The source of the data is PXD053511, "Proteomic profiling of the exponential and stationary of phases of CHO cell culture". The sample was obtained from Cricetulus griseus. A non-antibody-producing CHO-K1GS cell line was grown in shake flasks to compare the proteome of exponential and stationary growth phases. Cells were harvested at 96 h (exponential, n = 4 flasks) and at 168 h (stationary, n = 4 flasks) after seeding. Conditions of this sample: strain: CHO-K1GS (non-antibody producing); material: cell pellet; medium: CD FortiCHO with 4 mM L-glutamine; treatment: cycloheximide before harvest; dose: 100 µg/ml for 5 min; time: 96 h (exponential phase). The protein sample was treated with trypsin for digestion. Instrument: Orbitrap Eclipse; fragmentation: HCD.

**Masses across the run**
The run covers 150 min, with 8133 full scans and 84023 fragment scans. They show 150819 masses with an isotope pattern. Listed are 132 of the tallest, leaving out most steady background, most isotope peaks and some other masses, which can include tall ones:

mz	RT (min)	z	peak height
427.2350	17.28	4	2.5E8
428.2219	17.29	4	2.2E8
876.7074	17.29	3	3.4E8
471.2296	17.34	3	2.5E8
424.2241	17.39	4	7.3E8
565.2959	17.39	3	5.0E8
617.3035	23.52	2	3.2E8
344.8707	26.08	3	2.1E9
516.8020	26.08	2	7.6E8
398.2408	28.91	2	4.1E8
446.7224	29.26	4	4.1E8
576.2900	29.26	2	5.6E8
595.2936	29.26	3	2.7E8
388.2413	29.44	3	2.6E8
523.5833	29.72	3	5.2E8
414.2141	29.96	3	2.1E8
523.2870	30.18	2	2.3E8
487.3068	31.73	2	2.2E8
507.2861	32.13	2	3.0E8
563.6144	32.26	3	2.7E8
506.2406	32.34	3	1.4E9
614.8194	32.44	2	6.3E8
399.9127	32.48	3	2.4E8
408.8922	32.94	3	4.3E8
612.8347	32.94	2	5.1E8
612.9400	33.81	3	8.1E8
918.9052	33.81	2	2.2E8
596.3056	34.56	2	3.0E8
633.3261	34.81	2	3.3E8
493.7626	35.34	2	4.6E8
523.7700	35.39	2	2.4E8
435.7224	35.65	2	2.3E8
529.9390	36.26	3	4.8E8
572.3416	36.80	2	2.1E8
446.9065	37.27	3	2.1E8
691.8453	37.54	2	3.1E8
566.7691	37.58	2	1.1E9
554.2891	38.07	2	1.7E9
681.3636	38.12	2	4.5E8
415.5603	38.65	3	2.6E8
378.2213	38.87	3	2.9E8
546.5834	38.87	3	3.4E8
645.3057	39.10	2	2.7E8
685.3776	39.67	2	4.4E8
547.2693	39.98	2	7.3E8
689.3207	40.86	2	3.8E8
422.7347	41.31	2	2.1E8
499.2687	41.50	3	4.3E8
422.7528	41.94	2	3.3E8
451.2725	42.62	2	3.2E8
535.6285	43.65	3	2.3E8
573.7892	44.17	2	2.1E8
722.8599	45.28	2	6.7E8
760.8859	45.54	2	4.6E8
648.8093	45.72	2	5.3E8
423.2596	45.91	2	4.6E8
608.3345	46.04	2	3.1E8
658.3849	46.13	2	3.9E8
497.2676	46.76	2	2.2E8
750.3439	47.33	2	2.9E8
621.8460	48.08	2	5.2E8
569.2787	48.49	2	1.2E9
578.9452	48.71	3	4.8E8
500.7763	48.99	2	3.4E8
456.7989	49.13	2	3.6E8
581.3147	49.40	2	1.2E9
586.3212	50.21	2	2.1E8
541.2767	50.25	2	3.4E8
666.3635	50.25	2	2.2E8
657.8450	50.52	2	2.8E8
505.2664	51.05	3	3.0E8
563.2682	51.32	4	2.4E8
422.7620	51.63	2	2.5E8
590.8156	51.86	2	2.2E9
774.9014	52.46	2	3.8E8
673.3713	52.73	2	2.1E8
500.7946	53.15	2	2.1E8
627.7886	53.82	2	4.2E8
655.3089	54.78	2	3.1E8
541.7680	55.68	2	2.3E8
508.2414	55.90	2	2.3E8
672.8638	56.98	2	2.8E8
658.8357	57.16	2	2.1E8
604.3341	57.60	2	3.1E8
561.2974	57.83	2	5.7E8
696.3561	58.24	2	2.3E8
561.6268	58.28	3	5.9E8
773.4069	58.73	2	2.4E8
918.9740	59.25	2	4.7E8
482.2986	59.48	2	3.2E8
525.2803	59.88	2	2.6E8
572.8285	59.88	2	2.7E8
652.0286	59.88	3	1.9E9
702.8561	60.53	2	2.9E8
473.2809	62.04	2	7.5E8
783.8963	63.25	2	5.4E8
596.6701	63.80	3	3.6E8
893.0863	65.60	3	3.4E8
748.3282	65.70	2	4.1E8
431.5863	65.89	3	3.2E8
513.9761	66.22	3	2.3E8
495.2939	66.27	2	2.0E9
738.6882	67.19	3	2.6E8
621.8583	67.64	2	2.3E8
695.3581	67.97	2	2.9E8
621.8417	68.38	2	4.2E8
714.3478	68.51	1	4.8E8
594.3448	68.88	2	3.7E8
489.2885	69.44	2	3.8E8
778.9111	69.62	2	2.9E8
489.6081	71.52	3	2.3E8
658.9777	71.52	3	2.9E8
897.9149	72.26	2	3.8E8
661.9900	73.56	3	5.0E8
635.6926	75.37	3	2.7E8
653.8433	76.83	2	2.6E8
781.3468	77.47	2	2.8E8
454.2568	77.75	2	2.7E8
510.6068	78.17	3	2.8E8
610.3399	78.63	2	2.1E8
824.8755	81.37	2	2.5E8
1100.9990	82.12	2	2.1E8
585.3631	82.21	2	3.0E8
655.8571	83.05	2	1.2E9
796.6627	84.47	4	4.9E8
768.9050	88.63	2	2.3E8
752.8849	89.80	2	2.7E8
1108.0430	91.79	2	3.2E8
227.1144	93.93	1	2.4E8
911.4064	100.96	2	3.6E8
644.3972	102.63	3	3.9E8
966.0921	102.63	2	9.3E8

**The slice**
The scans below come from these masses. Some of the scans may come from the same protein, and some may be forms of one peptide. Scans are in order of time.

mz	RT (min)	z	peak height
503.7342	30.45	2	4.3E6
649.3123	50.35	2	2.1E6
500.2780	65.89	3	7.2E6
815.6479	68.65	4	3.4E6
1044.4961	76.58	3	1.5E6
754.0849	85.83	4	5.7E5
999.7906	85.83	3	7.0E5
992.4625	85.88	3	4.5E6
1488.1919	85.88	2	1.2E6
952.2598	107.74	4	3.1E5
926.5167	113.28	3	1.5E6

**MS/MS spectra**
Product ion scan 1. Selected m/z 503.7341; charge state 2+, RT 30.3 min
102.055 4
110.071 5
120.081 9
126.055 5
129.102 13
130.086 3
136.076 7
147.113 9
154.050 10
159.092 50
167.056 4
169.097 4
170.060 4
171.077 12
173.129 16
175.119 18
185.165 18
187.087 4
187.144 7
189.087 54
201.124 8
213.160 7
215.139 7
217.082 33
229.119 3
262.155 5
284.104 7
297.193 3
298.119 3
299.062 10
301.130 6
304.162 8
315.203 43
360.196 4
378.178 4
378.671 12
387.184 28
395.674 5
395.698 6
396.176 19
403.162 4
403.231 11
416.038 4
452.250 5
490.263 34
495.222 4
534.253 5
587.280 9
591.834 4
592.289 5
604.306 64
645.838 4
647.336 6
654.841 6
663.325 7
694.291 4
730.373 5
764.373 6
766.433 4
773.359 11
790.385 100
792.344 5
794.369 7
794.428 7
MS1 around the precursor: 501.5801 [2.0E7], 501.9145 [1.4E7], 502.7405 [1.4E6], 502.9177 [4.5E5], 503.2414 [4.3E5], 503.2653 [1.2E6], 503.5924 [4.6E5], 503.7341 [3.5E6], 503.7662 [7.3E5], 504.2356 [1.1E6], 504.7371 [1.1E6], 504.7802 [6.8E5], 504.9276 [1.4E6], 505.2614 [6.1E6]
Possible peptides: {"SEWNSVER": "99%"}
From: Pescadillo homolog (Pes1, A0A9J7EZ23)
Ion assignments: [(102.055, "E immonium"), (159.092, "W immonium"), (175.119, "y_1"), (189.087, "a_2"), (201.124, "internal VE-CO"), (217.082, "b_2"), (229.119, "internal VE"), (301.130, "internal WN"), (304.162, "y_2"), (387.184, "y_6-NH3^2"), (395.698, "y_6^2"), (403.162, "b_3"), (403.231, "y_3"), (490.263, "y_4"), (495.222, "parent-NH3^2"), (587.280, "y_5-NH3"), (604.306, "y_5"), (773.359, "y_6-NH3"), (790.385, "y_6")]

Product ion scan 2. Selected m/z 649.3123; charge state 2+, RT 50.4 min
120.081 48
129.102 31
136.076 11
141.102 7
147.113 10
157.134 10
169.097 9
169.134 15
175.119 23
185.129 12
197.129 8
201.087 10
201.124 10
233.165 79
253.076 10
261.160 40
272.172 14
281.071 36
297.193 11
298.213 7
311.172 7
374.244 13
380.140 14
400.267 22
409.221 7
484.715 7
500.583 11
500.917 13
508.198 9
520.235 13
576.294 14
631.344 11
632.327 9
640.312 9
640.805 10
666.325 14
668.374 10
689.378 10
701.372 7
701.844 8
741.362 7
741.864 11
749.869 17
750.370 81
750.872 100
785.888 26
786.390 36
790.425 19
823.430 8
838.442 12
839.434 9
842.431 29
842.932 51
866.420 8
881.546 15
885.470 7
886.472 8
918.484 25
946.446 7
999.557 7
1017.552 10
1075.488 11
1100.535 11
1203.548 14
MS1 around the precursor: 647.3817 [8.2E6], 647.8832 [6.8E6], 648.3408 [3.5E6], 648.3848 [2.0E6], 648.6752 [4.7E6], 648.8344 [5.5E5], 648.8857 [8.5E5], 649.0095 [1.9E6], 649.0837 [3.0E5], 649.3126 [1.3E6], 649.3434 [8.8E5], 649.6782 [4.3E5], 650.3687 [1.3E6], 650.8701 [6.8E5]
Possible peptides: {"C[+39.9949]HVQTIQLC[+57.0215]R": "75%", "something unlisted": "25%"}
From: Pescadillo homolog (Pes1, A0A9J7EZ23), if the peptide is right
Ion assignments: [(175.119, "y_1"), (253.076, "a_2"), (281.071, "b_2"), (380.140, "b_3"), (508.198, "b_4"), (576.294, "y_4"), (640.312, "parent-H2O^2"), (640.805, "parent-NH3^2"), (689.378, "y_5"), (790.425, "y_6"), (918.484, "y_7"), (946.446, "b_8-NH3"), (1017.552, "y_8")]

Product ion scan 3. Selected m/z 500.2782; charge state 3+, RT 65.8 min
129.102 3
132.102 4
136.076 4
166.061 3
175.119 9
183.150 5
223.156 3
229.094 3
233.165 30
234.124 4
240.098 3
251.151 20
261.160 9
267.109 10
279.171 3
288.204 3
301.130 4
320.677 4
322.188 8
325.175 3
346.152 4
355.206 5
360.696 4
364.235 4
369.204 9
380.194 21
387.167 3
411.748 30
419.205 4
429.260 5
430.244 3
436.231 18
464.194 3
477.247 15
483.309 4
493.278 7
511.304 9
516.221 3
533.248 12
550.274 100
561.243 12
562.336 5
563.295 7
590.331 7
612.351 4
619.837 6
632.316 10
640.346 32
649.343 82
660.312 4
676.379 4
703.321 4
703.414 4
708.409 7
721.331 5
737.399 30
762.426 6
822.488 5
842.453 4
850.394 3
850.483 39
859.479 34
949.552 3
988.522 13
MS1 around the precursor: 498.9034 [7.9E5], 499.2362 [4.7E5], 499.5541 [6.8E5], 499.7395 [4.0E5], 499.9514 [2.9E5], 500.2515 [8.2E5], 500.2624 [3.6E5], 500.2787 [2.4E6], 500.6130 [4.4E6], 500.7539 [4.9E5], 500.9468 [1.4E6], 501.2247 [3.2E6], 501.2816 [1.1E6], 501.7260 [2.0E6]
Possible peptides: {"FLLHEPIVNNFR": "99%"}
From: Pescadillo homolog (Pes1, A0A9J7EZ23)
Ion assignments: [(175.119, "y_1"), (223.156, "internal LH-CO"), (229.094, "internal NN"), (233.165, "a_2"), (251.151, "internal LH"), (261.160, "b_2"), (267.109, "internal HE"), (320.677, "b_5^2"), (322.188, "y_2"), (325.175, "y_5^2"), (364.235, "internal LLH"), (369.204, "b_6^2"), (380.194, "internal LHE"), (419.205, "y_3-NH3"), (430.244, "y_7^2"), (436.231, "y_3"), (477.247, "internal LHEP"), (483.309, "a_4"), (493.278, "internal LLHE"), (511.304, "b_4"), (533.248, "y_4-NH3"), (550.274, "y_4"), (563.295, "y_9^2"), (612.351, "a_5"), (619.837, "y_10^2"), (632.316, "y_5-NH3"), (640.346, "b_5"), (649.343, "y_5"), (676.379, "y_11^2"), (737.399, "b_6"), (762.426, "y_6"), (822.488, "a_7"), (842.453, "y_7-NH3"), (850.483, "b_7"), (859.479, "y_7"), (949.552, "b_8"), (988.522, "y_8")]

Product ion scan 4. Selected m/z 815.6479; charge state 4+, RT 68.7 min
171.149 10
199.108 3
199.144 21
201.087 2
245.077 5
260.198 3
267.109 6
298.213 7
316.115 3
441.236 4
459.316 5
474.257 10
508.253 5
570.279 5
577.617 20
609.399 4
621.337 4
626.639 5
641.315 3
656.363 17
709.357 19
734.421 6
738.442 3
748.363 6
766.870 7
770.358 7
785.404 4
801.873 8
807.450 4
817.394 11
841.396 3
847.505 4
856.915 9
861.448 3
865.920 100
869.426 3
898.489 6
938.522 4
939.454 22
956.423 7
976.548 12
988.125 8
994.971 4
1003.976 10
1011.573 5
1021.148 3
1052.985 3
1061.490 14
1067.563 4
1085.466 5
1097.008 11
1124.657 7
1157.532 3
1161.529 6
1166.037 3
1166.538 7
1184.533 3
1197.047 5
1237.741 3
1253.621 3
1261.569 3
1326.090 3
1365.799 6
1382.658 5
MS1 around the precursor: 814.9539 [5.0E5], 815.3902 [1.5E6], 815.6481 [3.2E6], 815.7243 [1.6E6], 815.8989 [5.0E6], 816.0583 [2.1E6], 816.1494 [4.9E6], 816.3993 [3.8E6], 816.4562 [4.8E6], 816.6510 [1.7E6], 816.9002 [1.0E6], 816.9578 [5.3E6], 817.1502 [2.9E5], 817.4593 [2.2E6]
Possible peptides: {"VVVPTIEEAEADEFPTDGEVTAQEEDRRK": "99%"}
From: Pescadillo homolog (Pes1, A0A9J7EZ23)
Ion assignments: [(171.149, "a_2"), (199.108, "internal PT"), (199.144, "b_2"), (201.087, "internal EA"), (245.077, "internal DE"), (298.213, "b_3"), (316.115, "internal EAD"), (441.236, "internal PTIE"), (459.316, "y_3"), (570.279, "internal PTIEE"), (577.617, "y_15^3"), (609.399, "b_6"), (626.639, "y_16^3"), (641.315, "internal PTIEEA"), (709.357, "y_12^2"), (738.442, "b_7"), (766.870, "y_13^2"), (817.394, "y_14^2"), (856.915, "y_15-H2O^2"), (865.920, "y_15^2"), (938.522, "b_9"), (939.454, "y_16^2"), (988.125, "y_26^3"), (994.971, "y_17-H2O^2"), (1003.976, "y_17^2"), (1021.148, "y_27^3"), (1052.985, "y_18-NH3^2"), (1061.490, "y_18^2"), (1067.563, "b_10"), (1097.008, "y_19^2"), (1161.529, "y_20^2"), (1197.047, "y_21^2"), (1253.621, "b_12"), (1261.569, "y_22^2"), (1326.090, "y_23^2")]
Likely also present: HEQILILEPPSDLK/2 at m/z 816.46, with y_2 260.198, b_2 267.109, b_4 508.253, b_5 621.337, y_6 656.363, b_6 734.421, y_7 785.404, b_7 847.505, y_8 898.489, b_8 976.548, y_9 1011.573, y_10 1124.657, y_11 1237.741, y_12 1365.799

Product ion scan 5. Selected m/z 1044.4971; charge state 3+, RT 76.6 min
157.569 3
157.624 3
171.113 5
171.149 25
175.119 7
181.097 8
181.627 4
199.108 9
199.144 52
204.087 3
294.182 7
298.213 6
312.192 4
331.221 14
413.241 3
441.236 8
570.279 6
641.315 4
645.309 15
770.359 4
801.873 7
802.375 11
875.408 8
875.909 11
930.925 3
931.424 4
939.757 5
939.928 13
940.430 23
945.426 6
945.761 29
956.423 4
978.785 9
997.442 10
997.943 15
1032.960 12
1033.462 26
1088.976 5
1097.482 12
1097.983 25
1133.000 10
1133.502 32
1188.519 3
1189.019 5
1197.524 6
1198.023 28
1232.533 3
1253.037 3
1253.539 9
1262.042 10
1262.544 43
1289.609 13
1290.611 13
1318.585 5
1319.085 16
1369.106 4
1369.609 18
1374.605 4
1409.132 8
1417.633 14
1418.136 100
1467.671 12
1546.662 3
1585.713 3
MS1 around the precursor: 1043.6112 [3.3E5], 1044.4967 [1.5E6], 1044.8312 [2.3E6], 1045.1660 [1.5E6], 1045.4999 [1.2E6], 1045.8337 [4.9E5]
Relative to scan 4, the neutral mass is about 128.09 Da lighter. Shared peaks include scan 4's b_2 and b_3. Moved by the same mass, divided by the ion's charge: scan 4's y_3 to 331.221 (y_2 here), y_12^2 to 645.309 (y_11^2 here), y_15^2 to 801.873 (y_14^2 here), y_16^2 to 875.408 (y_15^2 here), y_17^2 to 939.928 (y_16^2 here).
Possible peptides: {"VVVPTIEEAEADEFPTDGEVTAQEEDRR": "99%"}
From: Pescadillo homolog (Pes1, A0A9J7EZ23)
Ion assignments: [(171.149, "a_2"), (175.119, "y_1"), (199.144, "b_2"), (294.182, "internal PTI-H2O"), (298.213, "b_3"), (312.192, "internal PTI"), (331.221, "y_2"), (441.236, "internal PTIE"), (570.279, "internal PTIEE"), (641.315, "internal PTIEEA"), (645.309, "y_11^2"), (801.873, "y_14^2"), (802.375, "y_14^2 iso1"), (875.408, "y_15^2"), (875.909, "y_15^2 iso1"), (930.925, "y_16-H2O^2"), (931.424, "y_16-H2O^2 iso1"), (939.928, "y_16^2"), (940.430, "y_16^2 iso1"), (945.426, "y_25^3"), (997.442, "y_17^2"), (997.943, "y_17^2 iso1"), (1032.960, "y_18^2"), (1033.462, "y_18^2 iso1"), (1088.976, "y_19-NH3^2"), (1097.482, "y_19^2"), (1097.983, "y_19^2 iso1"), (1133.000, "y_20^2"), (1188.519, "y_21-H2O^2"), (1189.019, "y_21-NH3^2"), (1197.524, "y_21^2"), (1253.037, "y_22-H2O^2"), (1253.539, "y_22-NH3^2"), (1262.042, "y_22^2"), (1289.609, "y_11"), (1290.611, "y_11 iso1"), (1318.585, "y_23^2"), (1369.106, "y_24^2"), (1409.132, "y_25-NH3^2"), (1417.633, "y_25^2"), (1585.713, "y_14-NH3")]

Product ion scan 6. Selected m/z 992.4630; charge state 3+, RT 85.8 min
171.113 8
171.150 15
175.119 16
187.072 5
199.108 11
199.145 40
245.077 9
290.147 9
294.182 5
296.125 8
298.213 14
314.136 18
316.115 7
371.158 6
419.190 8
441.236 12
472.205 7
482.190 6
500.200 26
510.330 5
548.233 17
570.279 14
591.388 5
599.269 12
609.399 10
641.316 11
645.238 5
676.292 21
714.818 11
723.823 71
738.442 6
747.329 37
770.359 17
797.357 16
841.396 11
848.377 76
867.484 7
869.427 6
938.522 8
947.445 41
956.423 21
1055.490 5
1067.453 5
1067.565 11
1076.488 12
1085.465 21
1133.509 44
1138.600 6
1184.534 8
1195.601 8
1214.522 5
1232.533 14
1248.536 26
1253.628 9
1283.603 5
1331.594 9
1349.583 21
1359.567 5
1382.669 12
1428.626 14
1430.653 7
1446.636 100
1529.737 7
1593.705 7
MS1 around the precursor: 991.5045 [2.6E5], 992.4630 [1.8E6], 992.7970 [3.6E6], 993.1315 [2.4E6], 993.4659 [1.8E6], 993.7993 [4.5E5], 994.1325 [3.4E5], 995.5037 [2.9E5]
Compared with scan 5, the neutral mass is about 156.10 Da lighter. Recurring here: scan 5's b_2, b_3 and y_1. Moved by the same mass, divided by the ion's charge: scan 5's y_11 to 1133.509 (y_10 here), y_14^2 to 723.823 (y_13^2 here), y_15^2 to 797.357 (y_14^2 here).
Possible peptides: {"VVVPTIEEAEADEFPTDGEVTAQEEDR": "99%"}
From: Pescadillo homolog (Pes1, A0A9J7EZ23)
Ion assignments: [(171.113, "internal PT-CO"), (171.150, "a_2"), (175.119, "y_1"), (187.072, "internal AD"), (199.108, "internal PT"), (199.145, "b_2"), (245.077, "internal DE"), (290.147, "y_2"), (296.125, "internal PTD-H2O"), (298.213, "b_3"), (314.136, "internal PTD"), (316.115, "internal EAD"), (371.158, "internal PTDG"), (419.190, "y_3"), (441.236, "internal PTIE"), (500.200, "internal PTDGE"), (548.233, "y_4"), (570.279, "internal PTIEE"), (591.388, "b_6-H2O"), (599.269, "internal PTDGEV"), (609.399, "b_6"), (641.316, "internal PTIEEA"), (676.292, "y_5"), (714.818, "y_13-H2O^2"), (723.823, "y_13^2"), (738.442, "b_7"), (747.329, "y_6"), (797.357, "y_14^2"), (848.377, "y_7"), (867.484, "b_8"), (938.522, "b_9"), (947.445, "y_8"), (1067.565, "b_10"), (1076.488, "y_9"), (1133.509, "y_10"), (1138.600, "b_11"), (1248.536, "y_11"), (1253.628, "b_12"), (1349.583, "y_12"), (1382.669, "b_13"), (1428.626, "y_13-H2O"), (1446.636, "y_13"), (1529.737, "b_14"), (1593.705, "y_14")]

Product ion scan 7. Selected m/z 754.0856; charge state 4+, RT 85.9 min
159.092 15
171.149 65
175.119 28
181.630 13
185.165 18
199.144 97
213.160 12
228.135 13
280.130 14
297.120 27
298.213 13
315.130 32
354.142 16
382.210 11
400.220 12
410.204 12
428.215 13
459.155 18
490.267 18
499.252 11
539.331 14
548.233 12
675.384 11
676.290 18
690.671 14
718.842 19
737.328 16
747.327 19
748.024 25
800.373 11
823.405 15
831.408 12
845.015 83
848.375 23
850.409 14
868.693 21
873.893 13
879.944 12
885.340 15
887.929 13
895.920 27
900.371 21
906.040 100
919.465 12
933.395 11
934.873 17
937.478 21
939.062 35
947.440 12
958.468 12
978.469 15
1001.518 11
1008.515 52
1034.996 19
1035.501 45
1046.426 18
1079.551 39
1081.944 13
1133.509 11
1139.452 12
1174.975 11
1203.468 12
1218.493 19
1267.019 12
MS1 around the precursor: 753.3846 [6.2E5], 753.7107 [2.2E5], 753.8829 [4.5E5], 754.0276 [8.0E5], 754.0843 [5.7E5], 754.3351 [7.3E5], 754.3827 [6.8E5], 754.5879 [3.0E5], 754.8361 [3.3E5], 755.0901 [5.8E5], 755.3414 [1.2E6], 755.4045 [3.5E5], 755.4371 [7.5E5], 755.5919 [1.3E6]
Possible peptides: {"VVVPTIEEAEADEFPTDGEVTAQEEDR and a calcium ion in place of two protons (+37.947 Da), position not fixed by the fragments": "40%", "something unlisted": "60%"}
From: Pescadillo homolog (Pes1, A0A9J7EZ23), if the peptide is right
Ion assignments: [(171.149, "a_2"), (175.119, "y_1"), (199.144, "b_2"), (298.213, "b_3"), (400.220, "internal VTAQ"), (548.233, "y_4"), (676.290, "y_5"), (747.327, "y_6"), (848.375, "y_7"), (947.440, "y_8"), (1133.509, "y_10")]

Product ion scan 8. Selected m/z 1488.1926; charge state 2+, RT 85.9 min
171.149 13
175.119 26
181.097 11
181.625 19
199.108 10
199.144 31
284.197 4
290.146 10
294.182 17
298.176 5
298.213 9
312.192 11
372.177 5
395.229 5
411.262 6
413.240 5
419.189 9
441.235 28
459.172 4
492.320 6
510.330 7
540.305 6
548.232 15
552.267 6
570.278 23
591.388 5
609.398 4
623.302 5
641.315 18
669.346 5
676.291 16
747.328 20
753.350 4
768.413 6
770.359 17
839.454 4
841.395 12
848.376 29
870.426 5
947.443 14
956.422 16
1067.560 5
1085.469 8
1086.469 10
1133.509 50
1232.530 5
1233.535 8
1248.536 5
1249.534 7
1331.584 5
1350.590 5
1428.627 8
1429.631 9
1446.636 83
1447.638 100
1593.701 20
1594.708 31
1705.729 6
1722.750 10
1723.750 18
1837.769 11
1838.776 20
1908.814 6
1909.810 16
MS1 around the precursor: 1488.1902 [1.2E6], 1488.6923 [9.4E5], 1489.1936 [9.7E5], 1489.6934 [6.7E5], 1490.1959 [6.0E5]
Same neutral mass as scan 6, in a different charge state and at about the same time. Shared peaks include that scan's y_5, y_6, y_7, y_8, y_10, y_11, y_13 and y_14.
Possible peptides: {"VVVPTIEEAEADEFPTDGEVTAQEEDR": "99%"}
From: Pescadillo homolog (Pes1, A0A9J7EZ23)
Ion assignments: [(171.149, "a_2"), (175.119, "y_1"), (181.097, "internal PT-H2O"), (199.108, "internal PT"), (199.144, "b_2"), (290.146, "y_2"), (294.182, "internal PTI-H2O"), (298.176, "internal VPT"), (298.213, "b_3"), (312.192, "internal PTI"), (372.177, "internal IEE"), (411.262, "internal VPTI"), (419.189, "y_3"), (441.235, "internal PTIE"), (459.172, "internal EEAE"), (548.232, "y_4"), (570.278, "internal PTIEE"), (591.388, "b_6-H2O"), (609.398, "b_6"), (641.315, "internal PTIEEA"), (676.291, "y_5"), (747.328, "y_6"), (848.376, "y_7"), (947.443, "y_8"), (1067.560, "b_10"), (1133.509, "y_10"), (1248.536, "y_11"), (1249.534, "y_11 iso1"), (1331.584, "y_12-H2O"), (1428.627, "y_13-H2O"), (1429.631, "y_13-H2O iso1"), (1446.636, "y_13"), (1447.638, "y_13 iso1"), (1593.701, "y_14"), (1594.708, "y_14 iso1"), (1705.729, "y_15-NH3"), (1722.750, "y_15"), (1723.750, "y_15 iso1"), (1837.769, "y_16"), (1838.776, "y_16 iso1"), (1908.814, "y_17")]

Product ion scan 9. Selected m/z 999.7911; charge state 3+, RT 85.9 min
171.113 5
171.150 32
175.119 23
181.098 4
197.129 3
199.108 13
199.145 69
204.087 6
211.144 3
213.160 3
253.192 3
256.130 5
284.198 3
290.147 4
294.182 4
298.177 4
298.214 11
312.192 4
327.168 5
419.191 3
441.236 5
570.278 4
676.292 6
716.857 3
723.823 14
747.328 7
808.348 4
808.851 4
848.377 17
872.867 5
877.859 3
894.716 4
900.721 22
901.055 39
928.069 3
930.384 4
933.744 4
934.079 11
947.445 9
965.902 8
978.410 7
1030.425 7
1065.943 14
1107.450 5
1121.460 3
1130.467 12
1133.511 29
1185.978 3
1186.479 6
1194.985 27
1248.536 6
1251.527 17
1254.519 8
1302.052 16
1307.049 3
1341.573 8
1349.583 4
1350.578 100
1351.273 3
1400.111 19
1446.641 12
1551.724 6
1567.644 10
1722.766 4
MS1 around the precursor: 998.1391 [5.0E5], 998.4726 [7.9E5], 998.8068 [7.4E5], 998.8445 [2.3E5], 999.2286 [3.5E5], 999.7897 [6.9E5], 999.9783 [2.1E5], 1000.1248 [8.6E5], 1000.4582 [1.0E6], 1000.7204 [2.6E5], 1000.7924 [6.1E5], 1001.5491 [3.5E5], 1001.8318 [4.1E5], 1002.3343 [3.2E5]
Compared with scan 8, the neutral mass is about 21.98 Da heavier. Shared peaks include that scan's y_3, y_5, y_6, y_7, y_8, y_10, y_11 and y_13.
Possible peptides: {"VVVPTIEEAEADEFPTDGEVTAQEEDR plus a sodium ion in place of a proton (+21.982 Da), site not determined": "90%"}
From: Pescadillo homolog (Pes1, A0A9J7EZ23)
Ion assignments: [(171.113, "internal PT-CO"), (171.150, "a_2"), (175.119, "y_1"), (181.098, "internal PT-H2O"), (197.129, "internal VP"), (199.108, "internal PT"), (199.145, "b_2"), (290.147, "y_2"), (294.182, "internal PTI-H2O"), (298.177, "internal VPT"), (298.214, "b_3"), (312.192, "internal PTI"), (419.191, "y_3"), (441.236, "internal PTIE"), (570.278, "internal PTIEE"), (676.292, "y_5"), (723.823, "y_13^2"), (747.328, "y_6"), (848.377, "y_7"), (872.867, "y_15^2"), (900.721, "y_24^3"), (901.055, "y_24^3 iso1"), (930.384, "y_16^2"), (933.744, "y_25^3"), (934.079, "y_25^3 iso1"), (947.445, "y_8"), (965.902, "y_17^2"), (1030.425, "y_18^2"), (1065.943, "y_19^2"), (1121.460, "y_20-H2O^2"), (1130.467, "y_20^2"), (1133.511, "y_10"), (1185.978, "y_21-H2O^2"), (1186.479, "y_21-NH3^2"), (1194.985, "y_21^2"), (1248.536, "y_11"), (1251.527, "y_22^2"), (1302.052, "y_23^2"), (1341.573, "y_24-H2O^2"), (1349.583, "y_12"), (1350.578, "y_24^2"), (1400.111, "y_25^2"), (1446.641, "y_13"), (1551.724, "b_14")]

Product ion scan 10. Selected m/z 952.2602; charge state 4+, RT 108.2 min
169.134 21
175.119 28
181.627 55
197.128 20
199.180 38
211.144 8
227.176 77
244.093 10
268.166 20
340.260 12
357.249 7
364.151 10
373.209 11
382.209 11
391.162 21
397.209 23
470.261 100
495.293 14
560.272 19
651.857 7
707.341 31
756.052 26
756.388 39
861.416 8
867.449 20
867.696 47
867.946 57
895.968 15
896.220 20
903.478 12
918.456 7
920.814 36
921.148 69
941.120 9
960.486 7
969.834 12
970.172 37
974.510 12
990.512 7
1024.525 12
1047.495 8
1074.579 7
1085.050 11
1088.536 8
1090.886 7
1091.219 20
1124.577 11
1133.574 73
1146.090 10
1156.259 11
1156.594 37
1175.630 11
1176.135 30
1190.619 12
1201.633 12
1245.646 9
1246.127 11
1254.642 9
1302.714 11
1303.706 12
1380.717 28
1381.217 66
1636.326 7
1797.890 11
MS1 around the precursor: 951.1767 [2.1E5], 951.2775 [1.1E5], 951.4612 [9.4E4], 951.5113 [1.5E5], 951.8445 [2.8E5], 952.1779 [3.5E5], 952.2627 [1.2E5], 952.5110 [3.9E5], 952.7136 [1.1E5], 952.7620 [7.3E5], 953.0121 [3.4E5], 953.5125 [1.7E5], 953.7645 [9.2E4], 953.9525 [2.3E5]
Possible peptides: {"LLLPVAEYFPGVQLPPHLSPFVSEKEGDYIPPEK": "90%"}
From: Pescadillo homolog (Pes1, A0A9J7EZ23)
Ion assignments: [(199.180, "a_2"), (227.176, "b_2"), (268.166, "internal PVA"), (340.260, "b_3"), (364.151, "internal AEY"), (373.209, "y_3"), (382.209, "internal PGVQ"), (397.209, "internal PVAE"), (470.261, "y_4"), (495.293, "internal PGVQL"), (560.272, "internal PVAEY"), (707.341, "internal PVAEYF"), (756.052, "y_20^3"), (756.388, "y_20^3 iso1"), (867.449, "y_31^4"), (867.696, "y_31^4 iso1"), (867.946, "y_31^4 iso2"), (918.456, "y_8"), (920.814, "y_25^3"), (921.148, "y_25^3 iso1"), (969.834, "y_26^3"), (970.172, "y_26^3 iso1"), (1047.495, "y_9"), (1085.050, "y_19^2"), (1090.886, "y_29^3"), (1091.219, "y_29^3 iso1"), (1124.577, "y_20-H2O^2"), (1133.574, "y_20^2"), (1156.259, "y_31^3"), (1156.594, "y_31^3 iso1"), (1380.717, "y_25^2"), (1381.217, "y_25^2 iso1")]

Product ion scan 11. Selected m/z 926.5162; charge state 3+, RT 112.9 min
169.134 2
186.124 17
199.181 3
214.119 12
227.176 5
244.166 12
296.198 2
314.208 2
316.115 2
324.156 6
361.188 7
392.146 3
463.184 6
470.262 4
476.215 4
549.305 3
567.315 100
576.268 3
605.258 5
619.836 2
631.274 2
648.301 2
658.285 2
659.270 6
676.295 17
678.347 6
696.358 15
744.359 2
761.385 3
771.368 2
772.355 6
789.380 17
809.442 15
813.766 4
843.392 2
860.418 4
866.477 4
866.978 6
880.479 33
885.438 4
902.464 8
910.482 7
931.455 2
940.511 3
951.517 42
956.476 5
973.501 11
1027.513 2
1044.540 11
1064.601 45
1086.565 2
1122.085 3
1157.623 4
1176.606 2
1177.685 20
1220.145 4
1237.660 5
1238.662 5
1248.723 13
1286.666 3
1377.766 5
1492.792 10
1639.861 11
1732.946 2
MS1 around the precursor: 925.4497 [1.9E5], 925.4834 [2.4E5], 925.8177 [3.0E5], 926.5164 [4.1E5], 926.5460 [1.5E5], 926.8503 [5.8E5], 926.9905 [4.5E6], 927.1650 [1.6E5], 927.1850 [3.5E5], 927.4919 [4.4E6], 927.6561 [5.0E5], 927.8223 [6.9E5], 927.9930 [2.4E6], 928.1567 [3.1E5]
Possible peptides: {"LLLPVAEYFPGVQLPPHLSPFVSEK": "60%", "something unlisted": "40%"}
From: Pescadillo homolog (Pes1, A0A9J7EZ23), if the peptide is right
Ion assignments: [(199.181, "a_2"), (227.176, "b_2"), (809.442, "y_15-NH3^2"), (866.477, "y_16^2"), (866.978, "y_16^2 iso1"), (1237.660, "y_11"), (1238.662, "y_11 iso1")]
Likely also present: NVFDEAILAALEPPEPK/2 at m/z 926.99, with b_2 214.119, y_2 244.166, b_3 361.188, y_4 470.262, b_4 476.215, y_5 567.315, b_5 605.258, b_6 676.295, y_6 696.358, b_7 789.380, y_8 880.479, b_8 902.464, y_9 951.517, b_9 973.501, b_10 1044.540, y_10 1064.601, b_11 1157.623, y_11 1177.685, y_12 1248.723, b_12 1286.666, y_13 1377.766, y_14 1492.792, y_15 1639.861

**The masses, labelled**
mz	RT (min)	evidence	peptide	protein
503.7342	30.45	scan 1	SEWNSVER	Pes1
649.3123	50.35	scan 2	C[+39.9949]HVQTIQLC[+57.0215]R (uncertain)	Pes1, if the peptide is right
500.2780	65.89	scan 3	FLLHEPIVNNFR	Pes1
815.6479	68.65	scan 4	VVVPTIEEAEADEFPTDGEVTAQEEDRRK	Pes1
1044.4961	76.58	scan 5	VVVPTIEEAEADEFPTDGEVTAQEEDRR	Pes1
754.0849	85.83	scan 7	VVVPTIEEAEADEFPTDGEVTAQEEDR with a calcium ion in place of two protons (+37.947 Da) (unlocalised) (only a guess)	Pes1, if the peptide is right
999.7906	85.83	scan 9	VVVPTIEEAEADEFPTDGEVTAQEEDR with a sodium ion in place of a proton (+21.982 Da); the site is not settled	Pes1
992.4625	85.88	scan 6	VVVPTIEEAEADEFPTDGEVTAQEEDR	Pes1
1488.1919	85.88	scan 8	VVVPTIEEAEADEFPTDGEVTAQEEDR	Pes1
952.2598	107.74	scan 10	LLLPVAEYFPGVQLPPHLSPFVSEKEGDYIPPEK	Pes1
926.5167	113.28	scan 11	LLLPVAEYFPGVQLPPHLSPFVSEK (uncertain)	Pes1, if the peptide is right

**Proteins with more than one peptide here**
- Scans 1, 3, 4, 5, 6, 8, 9 and 10: 6 peptides of Pescadillo homolog (Pes1, A0A9J7EZ23). These scans cover residues 72-83, 99-106, 286-314 and 405-438 of its 589 residues. Scans 2, 7 and 11 may belong here too.